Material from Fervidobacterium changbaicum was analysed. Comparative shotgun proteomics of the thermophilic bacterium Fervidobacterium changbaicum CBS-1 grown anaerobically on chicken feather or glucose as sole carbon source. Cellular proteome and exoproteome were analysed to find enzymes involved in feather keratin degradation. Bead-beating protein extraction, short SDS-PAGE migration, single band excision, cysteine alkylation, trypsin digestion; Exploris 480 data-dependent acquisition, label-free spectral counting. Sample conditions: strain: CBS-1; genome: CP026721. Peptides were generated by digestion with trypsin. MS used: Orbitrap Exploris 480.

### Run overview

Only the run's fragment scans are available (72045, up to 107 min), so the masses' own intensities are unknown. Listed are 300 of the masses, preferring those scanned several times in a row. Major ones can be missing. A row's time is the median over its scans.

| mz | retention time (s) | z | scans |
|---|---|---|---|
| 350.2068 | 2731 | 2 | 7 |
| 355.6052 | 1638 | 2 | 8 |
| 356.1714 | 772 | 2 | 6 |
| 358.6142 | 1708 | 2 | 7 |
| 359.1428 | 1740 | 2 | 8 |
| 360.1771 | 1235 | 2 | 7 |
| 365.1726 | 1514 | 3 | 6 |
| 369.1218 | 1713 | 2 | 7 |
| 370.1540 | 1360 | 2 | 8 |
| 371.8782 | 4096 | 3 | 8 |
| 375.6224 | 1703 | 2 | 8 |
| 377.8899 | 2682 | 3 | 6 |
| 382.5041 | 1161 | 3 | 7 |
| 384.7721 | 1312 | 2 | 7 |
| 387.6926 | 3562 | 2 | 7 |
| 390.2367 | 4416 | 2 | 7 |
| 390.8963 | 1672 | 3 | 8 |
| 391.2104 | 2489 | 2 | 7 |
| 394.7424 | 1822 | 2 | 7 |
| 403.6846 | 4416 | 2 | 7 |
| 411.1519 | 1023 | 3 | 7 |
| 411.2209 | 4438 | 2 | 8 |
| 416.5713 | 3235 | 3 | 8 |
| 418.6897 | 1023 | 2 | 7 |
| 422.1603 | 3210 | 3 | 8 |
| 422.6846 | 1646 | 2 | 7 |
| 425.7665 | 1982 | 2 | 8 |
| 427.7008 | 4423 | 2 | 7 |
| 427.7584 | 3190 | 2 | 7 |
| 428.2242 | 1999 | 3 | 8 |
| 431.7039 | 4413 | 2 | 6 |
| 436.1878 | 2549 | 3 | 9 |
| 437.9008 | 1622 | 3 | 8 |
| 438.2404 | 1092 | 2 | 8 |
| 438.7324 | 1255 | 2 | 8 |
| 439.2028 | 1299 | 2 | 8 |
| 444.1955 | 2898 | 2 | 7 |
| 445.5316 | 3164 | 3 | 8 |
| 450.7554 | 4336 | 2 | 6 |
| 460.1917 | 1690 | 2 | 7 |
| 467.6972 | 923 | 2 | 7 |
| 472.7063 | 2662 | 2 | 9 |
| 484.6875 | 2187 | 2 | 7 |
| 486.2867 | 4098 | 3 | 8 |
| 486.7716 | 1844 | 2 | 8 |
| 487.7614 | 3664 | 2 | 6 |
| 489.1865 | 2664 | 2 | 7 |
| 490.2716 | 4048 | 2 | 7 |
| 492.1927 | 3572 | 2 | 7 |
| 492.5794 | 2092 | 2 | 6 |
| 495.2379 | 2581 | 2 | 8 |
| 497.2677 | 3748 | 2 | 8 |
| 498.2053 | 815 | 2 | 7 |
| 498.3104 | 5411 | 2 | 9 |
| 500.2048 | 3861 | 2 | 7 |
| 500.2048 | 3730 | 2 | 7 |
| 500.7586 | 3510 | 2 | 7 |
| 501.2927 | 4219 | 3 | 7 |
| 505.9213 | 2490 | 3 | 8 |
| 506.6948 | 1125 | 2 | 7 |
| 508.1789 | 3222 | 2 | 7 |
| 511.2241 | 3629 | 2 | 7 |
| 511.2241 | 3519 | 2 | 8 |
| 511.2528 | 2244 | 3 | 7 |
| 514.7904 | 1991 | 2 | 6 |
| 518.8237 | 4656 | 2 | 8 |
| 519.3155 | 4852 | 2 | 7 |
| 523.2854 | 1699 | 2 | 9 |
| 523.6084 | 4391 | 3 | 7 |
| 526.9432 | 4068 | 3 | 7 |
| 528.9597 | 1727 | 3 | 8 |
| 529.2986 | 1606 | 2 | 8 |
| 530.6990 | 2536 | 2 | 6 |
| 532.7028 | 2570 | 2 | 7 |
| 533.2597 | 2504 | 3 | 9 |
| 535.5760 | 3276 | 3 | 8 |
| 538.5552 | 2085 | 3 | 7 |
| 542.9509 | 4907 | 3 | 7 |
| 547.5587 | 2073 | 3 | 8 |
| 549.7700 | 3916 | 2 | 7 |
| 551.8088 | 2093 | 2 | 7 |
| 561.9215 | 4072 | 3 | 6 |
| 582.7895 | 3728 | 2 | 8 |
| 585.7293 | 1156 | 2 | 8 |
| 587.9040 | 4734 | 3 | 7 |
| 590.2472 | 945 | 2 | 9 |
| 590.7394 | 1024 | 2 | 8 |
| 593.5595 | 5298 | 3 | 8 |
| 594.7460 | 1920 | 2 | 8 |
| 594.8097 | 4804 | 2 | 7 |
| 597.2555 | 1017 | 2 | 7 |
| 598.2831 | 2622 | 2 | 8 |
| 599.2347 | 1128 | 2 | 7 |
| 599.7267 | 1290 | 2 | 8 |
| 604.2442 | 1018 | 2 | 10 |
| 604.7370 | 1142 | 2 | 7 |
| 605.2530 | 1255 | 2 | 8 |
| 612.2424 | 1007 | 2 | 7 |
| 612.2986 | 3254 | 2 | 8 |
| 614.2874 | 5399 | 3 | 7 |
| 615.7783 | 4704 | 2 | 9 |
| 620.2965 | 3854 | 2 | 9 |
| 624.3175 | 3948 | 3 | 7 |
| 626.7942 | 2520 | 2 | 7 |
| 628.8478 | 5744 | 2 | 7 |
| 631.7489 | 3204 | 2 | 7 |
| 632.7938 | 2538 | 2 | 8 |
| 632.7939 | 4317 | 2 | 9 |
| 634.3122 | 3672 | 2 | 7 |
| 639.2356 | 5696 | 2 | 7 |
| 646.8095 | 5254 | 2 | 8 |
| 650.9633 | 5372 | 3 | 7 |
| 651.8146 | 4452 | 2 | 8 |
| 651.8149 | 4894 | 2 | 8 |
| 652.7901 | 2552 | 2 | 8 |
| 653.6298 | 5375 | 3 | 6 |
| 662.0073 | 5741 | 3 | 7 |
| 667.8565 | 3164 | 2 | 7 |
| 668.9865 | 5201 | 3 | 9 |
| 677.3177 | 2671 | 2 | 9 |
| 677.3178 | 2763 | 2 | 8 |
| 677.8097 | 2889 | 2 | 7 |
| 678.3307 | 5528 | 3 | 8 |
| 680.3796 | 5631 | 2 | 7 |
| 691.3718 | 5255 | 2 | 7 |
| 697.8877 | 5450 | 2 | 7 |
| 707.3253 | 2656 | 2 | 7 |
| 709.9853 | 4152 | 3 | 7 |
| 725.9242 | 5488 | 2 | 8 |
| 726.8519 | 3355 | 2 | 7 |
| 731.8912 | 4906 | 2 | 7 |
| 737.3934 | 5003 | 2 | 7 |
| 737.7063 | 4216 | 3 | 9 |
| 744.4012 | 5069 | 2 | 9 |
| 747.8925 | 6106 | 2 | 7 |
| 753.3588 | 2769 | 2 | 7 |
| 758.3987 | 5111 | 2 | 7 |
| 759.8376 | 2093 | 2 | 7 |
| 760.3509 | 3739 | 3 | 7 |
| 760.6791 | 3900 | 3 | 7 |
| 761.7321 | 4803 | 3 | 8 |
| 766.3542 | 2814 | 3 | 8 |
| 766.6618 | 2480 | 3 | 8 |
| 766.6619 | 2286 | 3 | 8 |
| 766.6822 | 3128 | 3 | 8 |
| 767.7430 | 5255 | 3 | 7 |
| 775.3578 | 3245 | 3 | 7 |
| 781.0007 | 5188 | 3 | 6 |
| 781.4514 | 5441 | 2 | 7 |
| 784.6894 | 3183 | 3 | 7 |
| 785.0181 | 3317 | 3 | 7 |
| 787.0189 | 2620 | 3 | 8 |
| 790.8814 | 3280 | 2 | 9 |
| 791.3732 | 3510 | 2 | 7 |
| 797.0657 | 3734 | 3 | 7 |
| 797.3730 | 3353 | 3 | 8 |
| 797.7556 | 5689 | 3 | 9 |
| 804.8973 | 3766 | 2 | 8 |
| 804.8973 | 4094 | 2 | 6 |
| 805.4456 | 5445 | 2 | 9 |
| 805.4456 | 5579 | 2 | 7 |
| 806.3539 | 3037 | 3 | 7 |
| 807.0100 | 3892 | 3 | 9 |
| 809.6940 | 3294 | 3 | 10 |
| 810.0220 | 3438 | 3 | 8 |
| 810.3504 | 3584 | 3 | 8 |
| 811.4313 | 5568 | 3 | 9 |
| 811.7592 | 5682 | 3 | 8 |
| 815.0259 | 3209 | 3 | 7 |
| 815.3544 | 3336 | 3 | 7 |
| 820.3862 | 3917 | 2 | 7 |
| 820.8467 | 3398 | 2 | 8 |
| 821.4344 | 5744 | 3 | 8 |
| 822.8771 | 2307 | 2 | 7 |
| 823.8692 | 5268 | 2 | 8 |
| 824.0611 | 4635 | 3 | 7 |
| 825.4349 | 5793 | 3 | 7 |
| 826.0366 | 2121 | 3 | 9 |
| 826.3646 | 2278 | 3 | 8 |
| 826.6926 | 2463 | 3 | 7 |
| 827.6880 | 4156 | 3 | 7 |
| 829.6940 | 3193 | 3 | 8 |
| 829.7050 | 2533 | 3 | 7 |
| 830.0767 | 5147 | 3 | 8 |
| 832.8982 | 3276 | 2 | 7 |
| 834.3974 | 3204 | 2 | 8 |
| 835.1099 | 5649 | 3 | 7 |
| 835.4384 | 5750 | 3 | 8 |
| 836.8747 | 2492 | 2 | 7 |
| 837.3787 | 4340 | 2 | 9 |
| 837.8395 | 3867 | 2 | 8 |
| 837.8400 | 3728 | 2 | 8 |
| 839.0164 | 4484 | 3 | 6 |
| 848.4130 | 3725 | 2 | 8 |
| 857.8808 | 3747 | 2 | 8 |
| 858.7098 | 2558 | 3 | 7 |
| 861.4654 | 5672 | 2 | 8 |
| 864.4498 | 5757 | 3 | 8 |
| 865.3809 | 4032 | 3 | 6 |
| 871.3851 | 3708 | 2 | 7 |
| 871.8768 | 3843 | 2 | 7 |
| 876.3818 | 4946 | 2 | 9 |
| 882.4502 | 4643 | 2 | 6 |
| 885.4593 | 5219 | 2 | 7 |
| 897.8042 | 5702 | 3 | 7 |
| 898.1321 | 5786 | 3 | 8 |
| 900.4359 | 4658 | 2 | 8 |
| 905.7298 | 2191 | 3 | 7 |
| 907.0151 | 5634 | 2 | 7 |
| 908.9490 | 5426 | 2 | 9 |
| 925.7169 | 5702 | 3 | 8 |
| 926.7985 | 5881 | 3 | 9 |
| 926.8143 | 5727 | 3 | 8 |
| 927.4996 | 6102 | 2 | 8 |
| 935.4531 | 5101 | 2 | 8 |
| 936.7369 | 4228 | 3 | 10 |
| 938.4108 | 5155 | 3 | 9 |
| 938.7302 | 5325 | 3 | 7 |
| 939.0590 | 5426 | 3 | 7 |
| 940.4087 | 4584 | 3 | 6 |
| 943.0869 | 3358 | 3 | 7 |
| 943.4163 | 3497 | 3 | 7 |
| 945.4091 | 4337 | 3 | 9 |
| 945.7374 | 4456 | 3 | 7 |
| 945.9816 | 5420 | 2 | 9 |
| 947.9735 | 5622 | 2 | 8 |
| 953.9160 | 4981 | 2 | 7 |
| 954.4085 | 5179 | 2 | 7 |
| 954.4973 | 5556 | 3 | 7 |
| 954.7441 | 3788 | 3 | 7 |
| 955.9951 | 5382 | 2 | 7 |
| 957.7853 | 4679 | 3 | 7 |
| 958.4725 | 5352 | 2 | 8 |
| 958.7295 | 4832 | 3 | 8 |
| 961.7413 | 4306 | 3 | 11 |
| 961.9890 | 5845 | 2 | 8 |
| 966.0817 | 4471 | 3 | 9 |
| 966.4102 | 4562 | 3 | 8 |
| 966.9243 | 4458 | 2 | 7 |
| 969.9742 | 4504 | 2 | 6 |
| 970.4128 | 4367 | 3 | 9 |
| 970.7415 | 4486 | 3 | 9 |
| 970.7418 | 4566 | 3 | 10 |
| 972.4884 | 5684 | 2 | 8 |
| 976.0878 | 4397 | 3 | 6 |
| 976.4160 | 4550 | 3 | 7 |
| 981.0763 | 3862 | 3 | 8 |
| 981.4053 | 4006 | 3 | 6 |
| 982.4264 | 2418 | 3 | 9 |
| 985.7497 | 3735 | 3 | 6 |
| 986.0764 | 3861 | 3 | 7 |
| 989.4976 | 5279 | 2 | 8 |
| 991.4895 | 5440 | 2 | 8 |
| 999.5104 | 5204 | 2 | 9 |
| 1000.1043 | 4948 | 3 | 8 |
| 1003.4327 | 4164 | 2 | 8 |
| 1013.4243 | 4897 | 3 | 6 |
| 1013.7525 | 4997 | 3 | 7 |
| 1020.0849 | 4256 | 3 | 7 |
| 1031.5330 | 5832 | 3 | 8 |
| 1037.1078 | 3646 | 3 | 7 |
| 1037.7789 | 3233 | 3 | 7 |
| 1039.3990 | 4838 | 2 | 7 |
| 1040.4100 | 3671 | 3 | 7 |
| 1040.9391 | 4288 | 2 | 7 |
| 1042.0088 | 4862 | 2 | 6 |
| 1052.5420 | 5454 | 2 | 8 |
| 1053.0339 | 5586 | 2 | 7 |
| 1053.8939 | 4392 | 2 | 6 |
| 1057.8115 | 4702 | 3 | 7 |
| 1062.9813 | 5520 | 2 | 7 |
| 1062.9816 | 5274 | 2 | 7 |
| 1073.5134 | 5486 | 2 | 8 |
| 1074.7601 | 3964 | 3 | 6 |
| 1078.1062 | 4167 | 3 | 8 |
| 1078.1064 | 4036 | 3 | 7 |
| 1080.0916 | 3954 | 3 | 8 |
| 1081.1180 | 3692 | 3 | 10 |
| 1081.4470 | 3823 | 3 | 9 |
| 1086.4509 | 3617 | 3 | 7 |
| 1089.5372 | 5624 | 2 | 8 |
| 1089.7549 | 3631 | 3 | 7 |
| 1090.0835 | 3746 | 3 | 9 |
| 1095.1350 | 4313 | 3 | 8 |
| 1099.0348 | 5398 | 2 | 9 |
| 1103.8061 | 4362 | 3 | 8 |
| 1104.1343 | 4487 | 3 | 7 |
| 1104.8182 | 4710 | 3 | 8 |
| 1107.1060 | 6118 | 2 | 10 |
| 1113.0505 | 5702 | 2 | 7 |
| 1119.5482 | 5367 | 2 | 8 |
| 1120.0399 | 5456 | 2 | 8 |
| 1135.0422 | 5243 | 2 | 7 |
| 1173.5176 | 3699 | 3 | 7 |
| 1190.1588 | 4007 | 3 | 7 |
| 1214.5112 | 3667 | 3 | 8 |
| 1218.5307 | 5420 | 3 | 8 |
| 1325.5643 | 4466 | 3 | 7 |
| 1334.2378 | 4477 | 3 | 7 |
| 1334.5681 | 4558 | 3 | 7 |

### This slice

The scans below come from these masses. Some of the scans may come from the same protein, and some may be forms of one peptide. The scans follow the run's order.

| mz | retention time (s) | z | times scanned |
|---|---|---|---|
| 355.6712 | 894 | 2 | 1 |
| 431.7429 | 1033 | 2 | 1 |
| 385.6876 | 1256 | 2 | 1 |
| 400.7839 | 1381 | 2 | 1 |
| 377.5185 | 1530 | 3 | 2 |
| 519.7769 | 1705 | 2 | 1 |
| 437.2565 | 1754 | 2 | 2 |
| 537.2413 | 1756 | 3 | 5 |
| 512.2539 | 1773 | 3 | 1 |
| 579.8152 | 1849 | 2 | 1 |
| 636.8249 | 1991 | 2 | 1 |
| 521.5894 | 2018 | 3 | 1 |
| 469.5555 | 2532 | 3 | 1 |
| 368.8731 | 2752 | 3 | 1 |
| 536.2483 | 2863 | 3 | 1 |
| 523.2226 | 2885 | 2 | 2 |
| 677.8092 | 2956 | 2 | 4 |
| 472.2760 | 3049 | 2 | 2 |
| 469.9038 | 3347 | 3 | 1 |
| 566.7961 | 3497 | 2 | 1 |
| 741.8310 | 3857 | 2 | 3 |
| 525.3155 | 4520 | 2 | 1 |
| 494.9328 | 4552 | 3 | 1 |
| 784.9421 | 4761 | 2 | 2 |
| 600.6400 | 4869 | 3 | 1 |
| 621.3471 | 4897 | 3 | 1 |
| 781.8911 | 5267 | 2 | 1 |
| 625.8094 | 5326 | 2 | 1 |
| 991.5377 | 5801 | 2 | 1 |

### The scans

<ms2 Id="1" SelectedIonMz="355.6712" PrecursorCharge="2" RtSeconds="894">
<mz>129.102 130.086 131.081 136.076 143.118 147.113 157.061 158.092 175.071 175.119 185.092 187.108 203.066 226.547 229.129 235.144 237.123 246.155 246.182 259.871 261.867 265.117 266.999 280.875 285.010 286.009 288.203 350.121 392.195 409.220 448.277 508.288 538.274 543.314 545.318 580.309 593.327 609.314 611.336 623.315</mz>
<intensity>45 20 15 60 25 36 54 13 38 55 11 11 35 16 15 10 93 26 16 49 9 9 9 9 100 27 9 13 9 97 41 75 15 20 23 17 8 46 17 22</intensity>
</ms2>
Match: unknown

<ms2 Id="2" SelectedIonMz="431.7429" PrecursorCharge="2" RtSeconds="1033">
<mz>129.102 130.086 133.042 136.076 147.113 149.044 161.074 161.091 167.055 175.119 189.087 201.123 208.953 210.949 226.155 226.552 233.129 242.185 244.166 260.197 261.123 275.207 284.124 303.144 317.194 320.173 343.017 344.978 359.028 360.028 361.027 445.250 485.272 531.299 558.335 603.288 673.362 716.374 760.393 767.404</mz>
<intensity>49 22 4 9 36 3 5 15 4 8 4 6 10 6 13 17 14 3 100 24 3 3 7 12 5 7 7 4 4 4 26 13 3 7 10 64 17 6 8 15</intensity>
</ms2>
Match: YRPADLK (0.80); none of these (0.20)
Fragment ions: {"y1+": 147.113, "y2+": 260.197, "b2+": 320.173, "b5+": 603.288, "b6+": 716.374, "y1-H2O+": 129.102, "y1-NH3+": 130.086, "y2-H2O+": 242.185, "b2-NH3+": 303.144, "int(PAD)": 284.124, "Y immonium": 136.076}

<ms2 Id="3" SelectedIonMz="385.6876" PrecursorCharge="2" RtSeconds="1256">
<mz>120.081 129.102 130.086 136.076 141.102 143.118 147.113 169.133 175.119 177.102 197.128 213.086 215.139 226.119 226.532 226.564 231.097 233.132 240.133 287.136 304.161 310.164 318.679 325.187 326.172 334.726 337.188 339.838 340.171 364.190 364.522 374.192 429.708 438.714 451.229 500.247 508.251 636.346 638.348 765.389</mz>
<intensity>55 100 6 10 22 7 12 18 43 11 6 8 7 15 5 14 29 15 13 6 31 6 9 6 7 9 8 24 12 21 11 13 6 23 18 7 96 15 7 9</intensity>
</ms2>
Match: unidentified

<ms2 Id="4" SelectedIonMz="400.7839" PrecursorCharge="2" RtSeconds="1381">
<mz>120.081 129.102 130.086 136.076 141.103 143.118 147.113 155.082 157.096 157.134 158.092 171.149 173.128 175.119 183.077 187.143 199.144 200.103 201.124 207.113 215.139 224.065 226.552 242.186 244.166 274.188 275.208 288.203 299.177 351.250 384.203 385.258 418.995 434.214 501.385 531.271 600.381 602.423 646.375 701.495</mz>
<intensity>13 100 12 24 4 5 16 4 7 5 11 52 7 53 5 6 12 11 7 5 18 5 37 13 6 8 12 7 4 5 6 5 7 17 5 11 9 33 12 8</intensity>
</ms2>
Match: VVTLLKK (0.98)
Fragment ions: {"y1+": 147.113, "y2+": 275.208, "y5+": 602.423, "y6+": 701.495, "y6++": 351.250, "b2+": 199.144, "y1-H2O+": 129.102, "y1-NH3+": 130.086, "a2+": 171.149}

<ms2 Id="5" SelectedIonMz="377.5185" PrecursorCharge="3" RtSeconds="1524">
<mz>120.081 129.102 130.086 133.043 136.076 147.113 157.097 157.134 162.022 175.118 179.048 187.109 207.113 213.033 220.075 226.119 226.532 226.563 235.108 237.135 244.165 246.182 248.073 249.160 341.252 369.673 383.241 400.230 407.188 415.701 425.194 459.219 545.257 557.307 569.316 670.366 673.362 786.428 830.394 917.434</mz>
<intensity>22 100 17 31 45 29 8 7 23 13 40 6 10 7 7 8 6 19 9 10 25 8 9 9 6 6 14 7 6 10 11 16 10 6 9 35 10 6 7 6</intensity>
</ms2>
Match: GGVSC[Carbamidomethyl]TWHVK (0.99)
Fragment ions: {"y1+": 147.113, "y2+": 246.182, "y3+": 383.241, "y4+": 569.316, "y5+": 670.366, "y6+": 830.394, "y6++": 415.701, "y7+": 917.434, "y7++": 459.219, "y1-H2O+": 129.102, "y1-NH3+": 130.086, "y6-NH3++": 407.188, "int(TWH)": 425.194, "C(cam) immonium": 133.043}

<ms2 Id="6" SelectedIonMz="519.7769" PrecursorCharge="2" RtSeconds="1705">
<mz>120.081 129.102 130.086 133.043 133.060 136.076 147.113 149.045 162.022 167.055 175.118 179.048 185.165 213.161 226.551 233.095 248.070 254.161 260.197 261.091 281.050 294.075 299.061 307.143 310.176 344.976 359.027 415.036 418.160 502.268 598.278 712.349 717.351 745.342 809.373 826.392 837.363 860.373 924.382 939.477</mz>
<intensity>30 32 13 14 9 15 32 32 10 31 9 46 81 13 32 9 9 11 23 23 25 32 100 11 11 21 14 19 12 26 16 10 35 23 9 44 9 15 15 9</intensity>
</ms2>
Match: VINSTDVYK (0.99)
Fragment ions: {"y1+": 147.113, "y2+": 310.176, "y6+": 712.349, "y7+": 826.392, "y8+": 939.477, "b2+": 213.161, "y1-H2O+": 129.102, "y1-NH3+": 130.086, "y7-NH3+": 809.373, "a2+": 185.165, "Y immonium": 136.076}

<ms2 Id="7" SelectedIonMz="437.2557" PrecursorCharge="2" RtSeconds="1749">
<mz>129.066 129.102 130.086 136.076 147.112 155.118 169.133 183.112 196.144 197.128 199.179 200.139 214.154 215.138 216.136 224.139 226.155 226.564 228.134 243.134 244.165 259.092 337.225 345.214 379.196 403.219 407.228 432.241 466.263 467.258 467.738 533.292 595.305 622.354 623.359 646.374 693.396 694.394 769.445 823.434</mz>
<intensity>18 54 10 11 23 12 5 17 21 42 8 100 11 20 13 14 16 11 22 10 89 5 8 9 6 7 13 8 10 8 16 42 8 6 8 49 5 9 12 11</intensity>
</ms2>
Match: NLITSTPK (0.99)
Fragment ions: {"y1+": 147.112, "y2+": 244.165, "y3+": 345.214, "y4+": 432.241, "y5+": 533.292, "y6+": 646.374, "b2+": 228.134, "y1-H2O+": 129.102, "y1-NH3+": 130.086, "y2-H2O+": 226.155, "a2+": 200.139, "int(IT-H2O)": 197.128, "int(IT)": 215.138, "int(ITST)": 403.219}

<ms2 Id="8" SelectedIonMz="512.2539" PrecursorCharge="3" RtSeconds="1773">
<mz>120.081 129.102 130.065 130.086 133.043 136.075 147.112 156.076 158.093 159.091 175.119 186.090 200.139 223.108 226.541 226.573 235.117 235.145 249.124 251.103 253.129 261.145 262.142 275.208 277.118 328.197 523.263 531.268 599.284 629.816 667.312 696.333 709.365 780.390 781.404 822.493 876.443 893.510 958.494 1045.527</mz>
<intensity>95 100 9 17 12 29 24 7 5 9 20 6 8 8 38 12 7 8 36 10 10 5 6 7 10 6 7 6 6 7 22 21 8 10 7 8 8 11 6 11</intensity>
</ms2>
Match: FEGGVSC[Carbamidomethyl]TWHVKK (0.90)
Fragment ions: {"y1+": 147.112, "y2+": 275.208, "y7+": 958.494, "y8+": 1045.527, "y8++": 523.263, "y11++": 629.816, "b2+": 277.118, "y1-H2O+": 129.102, "y1-NH3+": 130.086, "a2+": 249.124, "F immonium": 120.081, "C(cam) immonium": 133.043, "W immonium": 159.091}

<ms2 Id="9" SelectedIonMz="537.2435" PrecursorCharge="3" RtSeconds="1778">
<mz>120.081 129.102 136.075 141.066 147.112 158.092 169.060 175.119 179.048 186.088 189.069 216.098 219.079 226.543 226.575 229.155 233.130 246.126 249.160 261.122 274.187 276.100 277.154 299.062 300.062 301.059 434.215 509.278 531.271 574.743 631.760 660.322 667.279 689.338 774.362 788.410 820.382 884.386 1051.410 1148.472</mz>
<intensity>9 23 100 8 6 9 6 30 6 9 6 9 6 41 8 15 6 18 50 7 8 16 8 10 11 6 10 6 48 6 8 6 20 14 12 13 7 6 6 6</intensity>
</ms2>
Match: no reliable match

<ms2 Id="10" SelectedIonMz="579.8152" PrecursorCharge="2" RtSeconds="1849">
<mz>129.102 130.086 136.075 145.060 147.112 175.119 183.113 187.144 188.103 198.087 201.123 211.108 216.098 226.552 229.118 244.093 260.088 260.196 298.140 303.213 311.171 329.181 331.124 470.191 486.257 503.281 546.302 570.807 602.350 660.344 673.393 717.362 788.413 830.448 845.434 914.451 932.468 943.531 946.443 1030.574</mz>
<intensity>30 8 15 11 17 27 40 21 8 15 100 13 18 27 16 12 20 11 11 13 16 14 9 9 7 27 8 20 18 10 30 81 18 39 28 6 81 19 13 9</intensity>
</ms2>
Match: QSLIGNSQGVR (0.99)
Fragment ions: {"y1+": 175.119, "y5+": 546.302, "y6+": 660.344, "y7+": 717.362, "y8+": 830.448, "y9+": 943.531, "y10+": 1030.574, "b2+": 216.098, "b3+": 329.181, "b2-H2O+": 198.087, "b3-H2O+": 311.171, "a2+": 188.103, "precursor-H2O++": 570.807}

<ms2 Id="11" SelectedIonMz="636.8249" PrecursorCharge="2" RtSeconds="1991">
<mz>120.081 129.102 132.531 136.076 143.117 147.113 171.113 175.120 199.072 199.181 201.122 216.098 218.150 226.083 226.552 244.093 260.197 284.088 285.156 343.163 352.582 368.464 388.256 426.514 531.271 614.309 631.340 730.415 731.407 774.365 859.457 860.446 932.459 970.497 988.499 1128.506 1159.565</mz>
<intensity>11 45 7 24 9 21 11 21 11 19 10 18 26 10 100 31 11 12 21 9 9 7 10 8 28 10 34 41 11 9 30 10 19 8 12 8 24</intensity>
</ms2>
Match: LGNEEVQDAVAK (0.99)
Fragment ions: {"y1+": 147.113, "y2+": 218.150, "y4+": 388.256, "y6+": 631.340, "y7+": 730.415, "y8+": 859.457, "y9+": 988.499, "y11+": 1159.565, "b2+": 171.113, "b3+": 285.156, "y1-H2O+": 129.102, "y2-NH3+": 201.122, "y6-NH3+": 614.309, "y9-H2O+": 970.497, "a2+": 143.117, "int(VQD)": 343.163}

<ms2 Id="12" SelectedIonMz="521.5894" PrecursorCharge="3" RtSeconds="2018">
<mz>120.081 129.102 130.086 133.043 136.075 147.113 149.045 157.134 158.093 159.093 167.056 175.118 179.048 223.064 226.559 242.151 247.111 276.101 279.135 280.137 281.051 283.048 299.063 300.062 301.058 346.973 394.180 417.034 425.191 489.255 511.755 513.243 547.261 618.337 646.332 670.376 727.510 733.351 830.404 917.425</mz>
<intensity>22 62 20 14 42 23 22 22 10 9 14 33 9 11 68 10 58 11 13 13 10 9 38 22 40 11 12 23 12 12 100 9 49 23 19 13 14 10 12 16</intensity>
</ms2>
Against scan 5, this peptide measures about 432.21 Da heavier. The peaks in common include scan 5's y1+, y5+, y6+ and y7+.
Match: RFEGGVSC[Carbamidomethyl]TWHVK (0.90)
Fragment ions: {"y1+": 147.113, "y5+": 670.376, "y6+": 830.404, "y7+": 917.425, "b5+": 547.261, "b6+": 646.332, "b7+": 733.351, "y1-H2O+": 129.102, "y1-NH3+": 130.086, "a6+": 618.337, "int(TWH)": 425.191, "F immonium": 120.081, "C(cam) immonium": 133.043, "W immonium": 159.093}

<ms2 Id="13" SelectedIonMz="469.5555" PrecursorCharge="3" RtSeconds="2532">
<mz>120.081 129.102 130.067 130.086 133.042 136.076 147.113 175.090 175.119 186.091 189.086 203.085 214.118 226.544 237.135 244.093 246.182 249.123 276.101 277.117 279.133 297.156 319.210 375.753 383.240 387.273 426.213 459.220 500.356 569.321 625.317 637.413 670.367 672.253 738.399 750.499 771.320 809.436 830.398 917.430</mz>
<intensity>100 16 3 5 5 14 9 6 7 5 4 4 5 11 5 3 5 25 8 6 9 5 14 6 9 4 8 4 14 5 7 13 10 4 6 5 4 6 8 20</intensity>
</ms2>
Compared with scan 8, the neutral mass is about 128.10 Da lighter. Shared peaks include scan 8's b2+ and y1+. Shifted by that mass, divided by the ion's charge: that scan's y7+ to 830.398 (y6+ here), y8+ to 917.430 (y7+ here), y8++ to 459.220 (y7++ here).
Match: FEGGVSC[Carbamidomethyl]TWHVK (0.99)
Fragment ions: {"y1+": 147.113, "y2+": 246.182, "y3+": 383.240, "y4+": 569.321, "y5+": 670.367, "y6+": 830.398, "y7+": 917.430, "y7++": 459.220, "b2+": 277.117, "y1-H2O+": 129.102, "y1-NH3+": 130.086, "a2+": 249.123, "int(GGV)": 214.118, "int(HV)": 237.135, "int(EGG)": 244.093, "F immonium": 120.081, "C(cam) immonium": 133.042}

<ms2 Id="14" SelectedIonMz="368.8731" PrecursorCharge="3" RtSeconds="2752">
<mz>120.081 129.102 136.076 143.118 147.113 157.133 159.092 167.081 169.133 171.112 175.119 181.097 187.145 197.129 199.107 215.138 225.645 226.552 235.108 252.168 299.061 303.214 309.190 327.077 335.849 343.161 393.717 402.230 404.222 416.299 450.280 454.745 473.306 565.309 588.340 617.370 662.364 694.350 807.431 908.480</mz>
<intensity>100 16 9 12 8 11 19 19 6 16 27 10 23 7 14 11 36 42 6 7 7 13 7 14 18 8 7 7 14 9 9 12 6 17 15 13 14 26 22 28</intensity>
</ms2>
Match: VPTLEDFKR (0.99)
Fragment ions: {"y1+": 175.119, "y2+": 303.214, "y3+": 450.280, "y3++": 225.645, "y4+": 565.309, "y5+": 694.350, "y6+": 807.431, "y6++": 404.222, "y7+": 908.480, "y7++": 454.745, "y8+++": 335.849, "b2+": 197.129, "a2+": 169.133, "int(PT-CO)": 171.112, "int(PT-H2O)": 181.097, "int(TL-CO)": 187.145, "int(PT)": 199.107, "int(TL)": 215.138, "F immonium": 120.081}

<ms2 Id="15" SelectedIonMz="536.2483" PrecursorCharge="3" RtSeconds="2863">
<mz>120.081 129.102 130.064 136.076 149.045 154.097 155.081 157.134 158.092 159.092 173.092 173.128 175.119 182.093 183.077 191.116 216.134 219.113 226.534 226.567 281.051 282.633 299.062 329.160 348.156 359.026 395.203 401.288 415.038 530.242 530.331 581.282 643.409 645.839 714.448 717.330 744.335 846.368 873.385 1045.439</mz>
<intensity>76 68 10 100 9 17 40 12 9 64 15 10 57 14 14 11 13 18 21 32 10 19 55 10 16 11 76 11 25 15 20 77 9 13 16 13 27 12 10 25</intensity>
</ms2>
Match: QAFSKGDEYWGYR (0.99)
Fragment ions: {"y1+": 175.119, "y3+": 395.203, "y4+": 581.282, "y6+": 873.385, "y8+": 1045.439, "y1-NH3+": 158.092, "y4-NH3++": 282.633, "b2-H2O+": 182.093, "b2-NH3+": 183.077, "b3-H2O+": 329.160, "b8-NH3+": 846.368, "precursor-H2O+++": 530.242, "int(AF-CO)": 191.116, "int(SK)": 216.134, "int(AF)": 219.113, "F immonium": 120.081, "Y immonium": 136.076, "W immonium": 159.092}

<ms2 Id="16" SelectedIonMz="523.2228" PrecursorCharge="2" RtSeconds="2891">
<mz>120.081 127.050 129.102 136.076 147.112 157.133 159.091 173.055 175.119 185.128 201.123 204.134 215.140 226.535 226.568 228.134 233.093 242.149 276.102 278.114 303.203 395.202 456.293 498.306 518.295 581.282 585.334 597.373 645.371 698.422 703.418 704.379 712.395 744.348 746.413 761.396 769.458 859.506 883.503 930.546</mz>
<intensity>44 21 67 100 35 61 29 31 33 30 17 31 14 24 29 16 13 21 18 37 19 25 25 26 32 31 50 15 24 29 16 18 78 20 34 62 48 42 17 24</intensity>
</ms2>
Against scan 15, this peptide measures about 561.29 Da lighter. Shared peaks include that scan's y1+, y3+ and y4+.
Match: GDEYWGYR (0.99)
Fragment ions: {"y1+": 175.119, "y3+": 395.202, "y4+": 581.282, "y5+": 744.348, "b2+": 173.055, "Y immonium": 136.076, "W immonium": 159.091}

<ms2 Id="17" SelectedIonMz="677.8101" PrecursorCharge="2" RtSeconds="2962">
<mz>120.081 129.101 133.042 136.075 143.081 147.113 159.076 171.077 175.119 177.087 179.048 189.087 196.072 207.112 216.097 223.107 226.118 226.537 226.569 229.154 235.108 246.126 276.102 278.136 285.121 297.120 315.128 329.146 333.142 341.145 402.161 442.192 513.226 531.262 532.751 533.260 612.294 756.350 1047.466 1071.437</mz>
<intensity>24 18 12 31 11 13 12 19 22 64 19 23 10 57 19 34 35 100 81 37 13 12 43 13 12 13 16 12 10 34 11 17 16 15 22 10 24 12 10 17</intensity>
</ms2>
Match: none found

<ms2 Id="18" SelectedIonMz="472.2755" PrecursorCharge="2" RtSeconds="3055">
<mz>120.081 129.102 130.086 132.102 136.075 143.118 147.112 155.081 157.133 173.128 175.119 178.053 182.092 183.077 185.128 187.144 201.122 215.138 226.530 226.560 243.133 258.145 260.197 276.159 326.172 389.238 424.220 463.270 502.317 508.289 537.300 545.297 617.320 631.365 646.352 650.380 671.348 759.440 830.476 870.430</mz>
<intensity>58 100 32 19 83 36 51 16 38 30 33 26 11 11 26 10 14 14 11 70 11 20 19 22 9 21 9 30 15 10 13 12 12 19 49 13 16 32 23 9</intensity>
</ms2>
Match: unknown

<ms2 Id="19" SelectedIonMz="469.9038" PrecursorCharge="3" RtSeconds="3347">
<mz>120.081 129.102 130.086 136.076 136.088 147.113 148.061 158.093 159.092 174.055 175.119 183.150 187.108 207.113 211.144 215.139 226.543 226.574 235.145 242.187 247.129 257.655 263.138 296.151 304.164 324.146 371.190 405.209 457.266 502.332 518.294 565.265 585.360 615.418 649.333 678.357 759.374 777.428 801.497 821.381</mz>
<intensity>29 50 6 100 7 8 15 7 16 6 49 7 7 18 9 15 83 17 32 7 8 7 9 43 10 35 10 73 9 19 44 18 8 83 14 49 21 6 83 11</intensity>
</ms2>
Match: IKDVMGDMLTER (0.99)
Fragment ions: {"y1+": 175.119, "y2+": 304.164, "y3+": 405.209, "y4+": 518.294, "y5+": 649.333, "y7+": 821.381, "b2+": 242.187, "b7+": 759.374, "y1-NH3+": 158.093}

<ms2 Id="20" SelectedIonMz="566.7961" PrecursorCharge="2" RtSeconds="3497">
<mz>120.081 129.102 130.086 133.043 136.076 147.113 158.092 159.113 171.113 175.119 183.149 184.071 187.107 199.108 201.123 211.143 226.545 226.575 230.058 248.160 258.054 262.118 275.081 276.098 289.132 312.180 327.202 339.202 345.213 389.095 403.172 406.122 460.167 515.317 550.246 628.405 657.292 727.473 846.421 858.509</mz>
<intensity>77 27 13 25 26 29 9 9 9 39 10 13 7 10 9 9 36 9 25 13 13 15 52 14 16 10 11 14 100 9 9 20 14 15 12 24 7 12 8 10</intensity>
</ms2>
Match: C[Carbamidomethyl]NMVIGIPTK (0.99)
Fragment ions: {"y1+": 147.113, "y2+": 248.160, "y3+": 345.213, "y5+": 515.317, "y6+": 628.405, "y7+": 727.473, "y8+": 858.509, "b2+": 275.081, "b3+": 406.122, "y1-H2O+": 129.102, "y1-NH3+": 130.086, "y3-H2O+": 327.202, "b2-NH3+": 258.054, "b3-NH3+": 389.095, "b6-H2O+": 657.292, "a1+": 133.043, "int(IG)": 171.113, "int(IP-CO)": 183.149, "int(PT)": 199.108, "int(IP)": 211.143}

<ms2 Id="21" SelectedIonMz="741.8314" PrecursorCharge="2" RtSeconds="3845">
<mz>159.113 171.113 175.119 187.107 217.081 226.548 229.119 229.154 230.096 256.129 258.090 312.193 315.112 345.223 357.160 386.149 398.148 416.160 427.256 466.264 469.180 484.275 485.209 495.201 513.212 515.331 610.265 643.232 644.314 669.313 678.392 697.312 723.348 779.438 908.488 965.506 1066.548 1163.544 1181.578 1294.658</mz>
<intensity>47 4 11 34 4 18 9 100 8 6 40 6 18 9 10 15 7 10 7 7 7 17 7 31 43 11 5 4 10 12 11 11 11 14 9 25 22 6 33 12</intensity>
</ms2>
Match: no reliable match

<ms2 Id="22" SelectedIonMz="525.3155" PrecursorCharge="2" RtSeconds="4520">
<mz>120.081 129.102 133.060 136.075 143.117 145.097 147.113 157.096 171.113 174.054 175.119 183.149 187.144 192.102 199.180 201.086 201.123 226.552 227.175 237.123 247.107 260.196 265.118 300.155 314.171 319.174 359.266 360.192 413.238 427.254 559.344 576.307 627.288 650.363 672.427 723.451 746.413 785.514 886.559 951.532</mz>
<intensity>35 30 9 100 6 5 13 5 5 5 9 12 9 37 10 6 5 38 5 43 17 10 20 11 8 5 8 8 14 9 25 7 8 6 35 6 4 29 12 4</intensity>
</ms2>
Match: YTIIAEVLK (0.99)
Fragment ions: {"y1+": 147.113, "y2+": 260.196, "y3+": 359.266, "y5+": 559.344, "y6+": 672.427, "y7+": 785.514, "y8+": 886.559, "b2+": 265.118, "y1-H2O+": 129.102, "b2-H2O+": 247.107, "b3-H2O+": 360.192, "a2+": 237.123, "int(II-CO)": 199.180, "int(AE)": 201.086, "int(II)": 227.175, "int(AEV)": 300.155, "int(IAE)": 314.171, "int(IAEV)": 413.238, "int(IIAE)": 427.254, "Y immonium": 136.075}

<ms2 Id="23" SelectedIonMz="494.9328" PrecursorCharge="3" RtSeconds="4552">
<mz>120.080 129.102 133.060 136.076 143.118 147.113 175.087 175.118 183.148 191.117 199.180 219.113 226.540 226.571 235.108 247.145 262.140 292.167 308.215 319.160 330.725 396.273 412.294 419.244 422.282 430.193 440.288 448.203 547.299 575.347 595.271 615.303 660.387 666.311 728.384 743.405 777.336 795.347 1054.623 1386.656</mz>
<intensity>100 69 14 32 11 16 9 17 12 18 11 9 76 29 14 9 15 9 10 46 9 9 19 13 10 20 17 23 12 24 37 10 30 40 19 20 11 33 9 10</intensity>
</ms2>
Match: YKLGLIEAFEGDK (0.95); YKLGIIEAFEGDK (0.05)
These differ only by I and L, which have the same mass.
Fragment ions, taking the likeliest candidate: {"y1+": 147.113, "y2+": 262.140, "y3+": 319.160, "y4+": 448.203, "y5+": 595.271, "y6+": 666.311, "y7+": 795.347, "b2+": 292.167, "b5+": 575.347, "y1-H2O+": 129.102, "y4-H2O+": 430.193, "y7-H2O+": 777.336, "int(AF-CO)": 191.117, "int(AF)": 219.113, "F immonium": 120.080, "Y immonium": 136.076}

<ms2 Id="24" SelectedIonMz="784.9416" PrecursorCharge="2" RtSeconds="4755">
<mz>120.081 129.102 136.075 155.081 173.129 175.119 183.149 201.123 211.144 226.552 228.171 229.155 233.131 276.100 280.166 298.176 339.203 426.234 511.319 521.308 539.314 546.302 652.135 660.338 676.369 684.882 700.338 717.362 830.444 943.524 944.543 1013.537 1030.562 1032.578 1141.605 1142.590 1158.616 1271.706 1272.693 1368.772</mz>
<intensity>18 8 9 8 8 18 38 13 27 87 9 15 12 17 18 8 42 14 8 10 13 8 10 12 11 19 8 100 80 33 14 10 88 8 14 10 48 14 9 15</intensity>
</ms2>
Compared with scan 10, this peptide measures about 410.25 Da heavier. The peaks in common include that scan's y1+, y5+, y6+, y7+, y8+, y9+ and y10+.
Match: LSPLQSLIGNSQGVR (0.99)
Fragment ions: {"y1+": 175.119, "y5+": 546.302, "y6+": 660.338, "y7+": 717.362, "y8+": 830.444, "y9+": 943.524, "y10+": 1030.562, "y11+": 1158.616, "y12+": 1271.706, "y13+": 1368.772, "y13++": 684.882, "b2+": 201.123, "b3+": 298.176, "b5+": 539.314, "y7-NH3+": 700.338, "y10-NH3+": 1013.537, "y11-NH3+": 1141.605, "y13-NH3++": 676.369, "b3-H2O+": 280.166, "b5-H2O+": 521.308, "a2+": 173.129, "a5+": 511.319, "int(PL-CO)": 183.149, "int(PL)": 211.144, "int(PLQ)": 339.203, "int(SPLQ)": 426.234}

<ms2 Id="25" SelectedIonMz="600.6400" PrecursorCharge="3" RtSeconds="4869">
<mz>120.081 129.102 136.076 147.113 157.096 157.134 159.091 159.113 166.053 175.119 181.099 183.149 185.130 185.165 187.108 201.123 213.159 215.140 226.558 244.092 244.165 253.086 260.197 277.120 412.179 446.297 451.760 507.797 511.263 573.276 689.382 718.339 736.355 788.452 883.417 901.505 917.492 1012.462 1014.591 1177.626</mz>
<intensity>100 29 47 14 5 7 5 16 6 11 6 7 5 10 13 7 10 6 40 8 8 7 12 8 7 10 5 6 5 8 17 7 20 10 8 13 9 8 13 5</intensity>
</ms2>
Match: DKLTDYFEVNESVLK (0.99)
Fragment ions: {"y1+": 147.113, "y2+": 260.197, "y4+": 446.297, "y6+": 689.382, "y7+": 788.452, "y8+": 917.492, "b6+": 736.355, "b7+": 883.417, "b8+": 1012.462, "y1-H2O+": 129.102, "y4-NH3++": 215.140, "b6-H2O+": 718.339, "int(SV-CO)": 159.113, "int(VL-CO)": 185.165, "int(SV)": 187.108, "int(VL)": 213.159, "int(NE)": 244.092, "int(FE)": 277.120, "F immonium": 120.081, "Y immonium": 136.076}

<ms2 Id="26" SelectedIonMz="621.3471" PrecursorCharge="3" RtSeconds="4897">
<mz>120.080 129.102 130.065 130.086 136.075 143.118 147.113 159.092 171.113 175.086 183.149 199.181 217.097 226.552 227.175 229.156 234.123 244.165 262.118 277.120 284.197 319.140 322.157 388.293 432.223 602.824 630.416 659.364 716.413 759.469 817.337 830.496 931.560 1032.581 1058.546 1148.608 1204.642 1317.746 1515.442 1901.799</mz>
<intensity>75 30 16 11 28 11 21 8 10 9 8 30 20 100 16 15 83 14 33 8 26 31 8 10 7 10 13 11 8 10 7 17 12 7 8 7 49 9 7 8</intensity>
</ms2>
Match: NFGLLIGDTTAEEIKIK (0.99)
Fragment ions: {"y1+": 147.113, "y3+": 388.293, "y5+": 630.416, "y6+": 759.469, "y7+": 830.496, "y8+": 931.560, "y9+": 1032.581, "y11+": 1204.642, "y11++": 602.824, "y12+": 1317.746, "y12++": 659.364, "b2+": 262.118, "b3+": 319.140, "b4+": 432.223, "y1-H2O+": 129.102, "y1-NH3+": 130.086, "a2+": 234.123, "int(GL-CO)": 143.118, "int(GL)": 171.113, "int(LL-CO)": 199.181, "int(LL)": 227.175, "int(GLL)": 284.197, "F immonium": 120.080}

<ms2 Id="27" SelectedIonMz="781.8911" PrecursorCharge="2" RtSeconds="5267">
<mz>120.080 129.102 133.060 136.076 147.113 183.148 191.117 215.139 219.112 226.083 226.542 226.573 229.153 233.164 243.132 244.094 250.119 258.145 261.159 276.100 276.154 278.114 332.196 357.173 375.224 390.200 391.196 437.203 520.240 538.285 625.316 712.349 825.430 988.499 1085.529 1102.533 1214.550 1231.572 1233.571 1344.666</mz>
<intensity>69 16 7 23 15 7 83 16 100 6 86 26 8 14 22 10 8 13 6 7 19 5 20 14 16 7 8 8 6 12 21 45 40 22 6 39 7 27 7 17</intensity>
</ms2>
Match: AFLENYLSSYVEK (0.99)
Fragment ions: {"y1+": 147.113, "y2+": 276.154, "y3+": 375.224, "y4+": 538.285, "y5+": 625.316, "y6+": 712.349, "y7+": 825.430, "y8+": 988.499, "y9+": 1102.533, "y10+": 1231.572, "y11+": 1344.666, "b2+": 219.112, "b3+": 332.196, "y1-H2O+": 129.102, "y2-H2O+": 258.145, "y10-NH3+": 1214.550, "a2+": 191.117, "int(LE-CO)": 215.139, "int(EN-H2O)": 226.083, "int(FL-CO)": 233.164, "int(LE)": 243.132, "int(EN)": 244.094, "int(NY-CO)": 250.119, "int(FL)": 261.159, "int(NY)": 278.114, "int(LEN)": 357.173, "int(FLE)": 390.200, "int(NYL)": 391.196, "int(SSYV)": 437.203, "int(LENY)": 520.240, "F immonium": 120.080, "Y immonium": 136.076}

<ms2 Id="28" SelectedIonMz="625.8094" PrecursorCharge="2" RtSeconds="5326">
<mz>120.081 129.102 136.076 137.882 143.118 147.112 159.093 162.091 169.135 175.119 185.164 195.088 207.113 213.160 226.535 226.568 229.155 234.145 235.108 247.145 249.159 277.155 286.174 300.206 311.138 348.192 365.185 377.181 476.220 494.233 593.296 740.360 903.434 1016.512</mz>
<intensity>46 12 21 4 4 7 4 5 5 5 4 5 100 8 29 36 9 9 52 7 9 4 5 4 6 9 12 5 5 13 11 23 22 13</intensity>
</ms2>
Match: SFLYFVEMSK (0.99)
Fragment ions: {"y1+": 147.112, "y2+": 234.145, "y3+": 365.185, "y4+": 494.233, "y5+": 593.296, "y6+": 740.360, "y7+": 903.434, "y8+": 1016.512, "b2+": 235.108, "b3+": 348.192, "y1-H2O+": 129.102, "y4-H2O+": 476.220, "a2+": 207.113, "int(FV)": 247.145, "int(LY-CO)": 249.159, "int(LY)": 277.155, "int(YF)": 311.138, "F immonium": 120.081, "Y immonium": 136.076}

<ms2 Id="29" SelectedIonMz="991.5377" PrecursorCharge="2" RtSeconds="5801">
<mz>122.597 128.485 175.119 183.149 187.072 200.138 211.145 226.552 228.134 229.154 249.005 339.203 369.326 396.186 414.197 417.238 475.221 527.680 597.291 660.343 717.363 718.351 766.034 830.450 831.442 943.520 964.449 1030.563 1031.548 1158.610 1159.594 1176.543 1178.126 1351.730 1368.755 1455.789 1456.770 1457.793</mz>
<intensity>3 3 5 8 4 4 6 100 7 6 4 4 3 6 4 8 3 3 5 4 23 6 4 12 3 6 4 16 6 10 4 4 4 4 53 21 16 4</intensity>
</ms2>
Against scan 24, the neutral mass is about 413.19 Da heavier. The peaks in common include scan 24's y1+, y6+, y7+, y8+, y9+, y10+, y11+ and y13+.
Match: EGLNLSPLQSLIGNSQGVR (0.99)
Fragment ions: {"y1+": 175.119, "y6+": 660.343, "y7+": 717.363, "y8+": 830.450, "y9+": 943.520, "y10+": 1030.563, "y11+": 1158.610, "y13+": 1368.755, "y14+": 1455.789, "b2+": 187.072, "b4+": 414.197, "y13-NH3+": 1351.730, "b4-H2O+": 396.186, "b6-NH3+": 597.291, "int(PL-CO)": 183.149, "int(LN-CO)": 200.138, "int(PL)": 211.145, "int(LN)": 228.134, "int(PLQ)": 339.203}

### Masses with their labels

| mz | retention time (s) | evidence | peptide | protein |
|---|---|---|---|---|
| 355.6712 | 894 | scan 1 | not assigned | - |
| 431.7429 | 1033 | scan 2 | YRPADLK (uncertain) | hpt, if the peptide is right |
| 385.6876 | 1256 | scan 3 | not assigned | - |
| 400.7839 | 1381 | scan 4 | VVTLLKK | hpt |
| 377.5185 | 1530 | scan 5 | GGVSC[Carbamidomethyl]TWHVK | DUF861 domain-containing protein (A0ABX5QQT1) |
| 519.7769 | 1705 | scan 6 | VINSTDVYK | mreB |
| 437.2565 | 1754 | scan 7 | NLITSTPK | Zinc dependent phospholipase C (A0ABX5QPY7) |
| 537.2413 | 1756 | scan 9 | not assigned | - |
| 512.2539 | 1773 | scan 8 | FEGGVSC[Carbamidomethyl]TWHVKK | DUF861 domain-containing protein (A0ABX5QQT1) |
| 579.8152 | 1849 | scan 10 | QSLIGNSQGVR | Zinc dependent phospholipase C (A0ABX5QPY7) |
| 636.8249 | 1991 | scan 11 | LGNEEVQDAVAK | gyrB |
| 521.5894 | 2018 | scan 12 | RFEGGVSC[Carbamidomethyl]TWHVK | DUF861 domain-containing protein (A0ABX5QQT1) |
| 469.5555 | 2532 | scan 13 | FEGGVSC[Carbamidomethyl]TWHVK | DUF861 domain-containing protein (A0ABX5QQT1) |
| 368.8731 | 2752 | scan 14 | VPTLEDFKR | Zinc dependent phospholipase C (A0ABX5QPY7) |
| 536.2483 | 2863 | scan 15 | QAFSKGDEYWGYR | Zinc dependent phospholipase C (A0ABX5QPY7) |
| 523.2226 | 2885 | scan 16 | GDEYWGYR | Zinc dependent phospholipase C (A0ABX5QPY7) |
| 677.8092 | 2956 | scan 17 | not assigned | - |
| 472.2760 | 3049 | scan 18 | not assigned | - |
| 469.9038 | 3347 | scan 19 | IKDVMGDMLTER | Zinc dependent phospholipase C (A0ABX5QPY7) |
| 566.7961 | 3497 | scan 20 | C[Carbamidomethyl]NMVIGIPTK | mreB |
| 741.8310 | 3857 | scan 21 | not assigned | - |
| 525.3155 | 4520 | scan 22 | YTIIAEVLK | mreB |
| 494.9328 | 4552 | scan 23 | YKLGLIEAFEGDK | Zinc dependent phospholipase C (A0ABX5QPY7) |
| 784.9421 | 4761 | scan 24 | LSPLQSLIGNSQGVR | Zinc dependent phospholipase C (A0ABX5QPY7) |
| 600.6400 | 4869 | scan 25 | DKLTDYFEVNESVLK | gyrB |
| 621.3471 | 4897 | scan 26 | NFGLLIGDTTAEEIKIK | mreB |
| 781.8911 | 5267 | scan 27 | AFLENYLSSYVEK | Zinc dependent phospholipase C (A0ABX5QPY7) |
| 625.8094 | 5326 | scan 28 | SFLYFVEMSK | Zinc dependent phospholipase C (A0ABX5QPY7) |
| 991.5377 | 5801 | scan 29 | EGLNLSPLQSLIGNSQGVR | Zinc dependent phospholipase C (A0ABX5QPY7) |

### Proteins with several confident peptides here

- Scans 5, 8, 12 and 13: 4 peptides of DUF861 domain-containing protein (CBS1_03055, A0ABX5QQT1). These scans cover residues 66-79 of its 88 residues.
- Scans 6, 20, 22 and 26: 4 peptides of Cell shape-determining protein MreB (mreB, A0ABX5QR97). These scans cover residues 74-82, 96-105, 193-209 and 238-246 of its 336 residues.
- Scans 7, 10, 14, 15, 16, 19, 23, 24, 27, 28 and 29: 11 peptides of Zinc dependent phospholipase C (CBS1_01150, A0ABX5QPY7). These scans cover residues 115-133, 137-172, 237-244, 273-293 and 320-332 of its 332 residues.
- Scans 11 and 25: 2 peptides of DNA gyrase subunit B (gyrB, A0ABX5QUM3). These scans cover residues 336-347 and 351-365 of its 632 residues.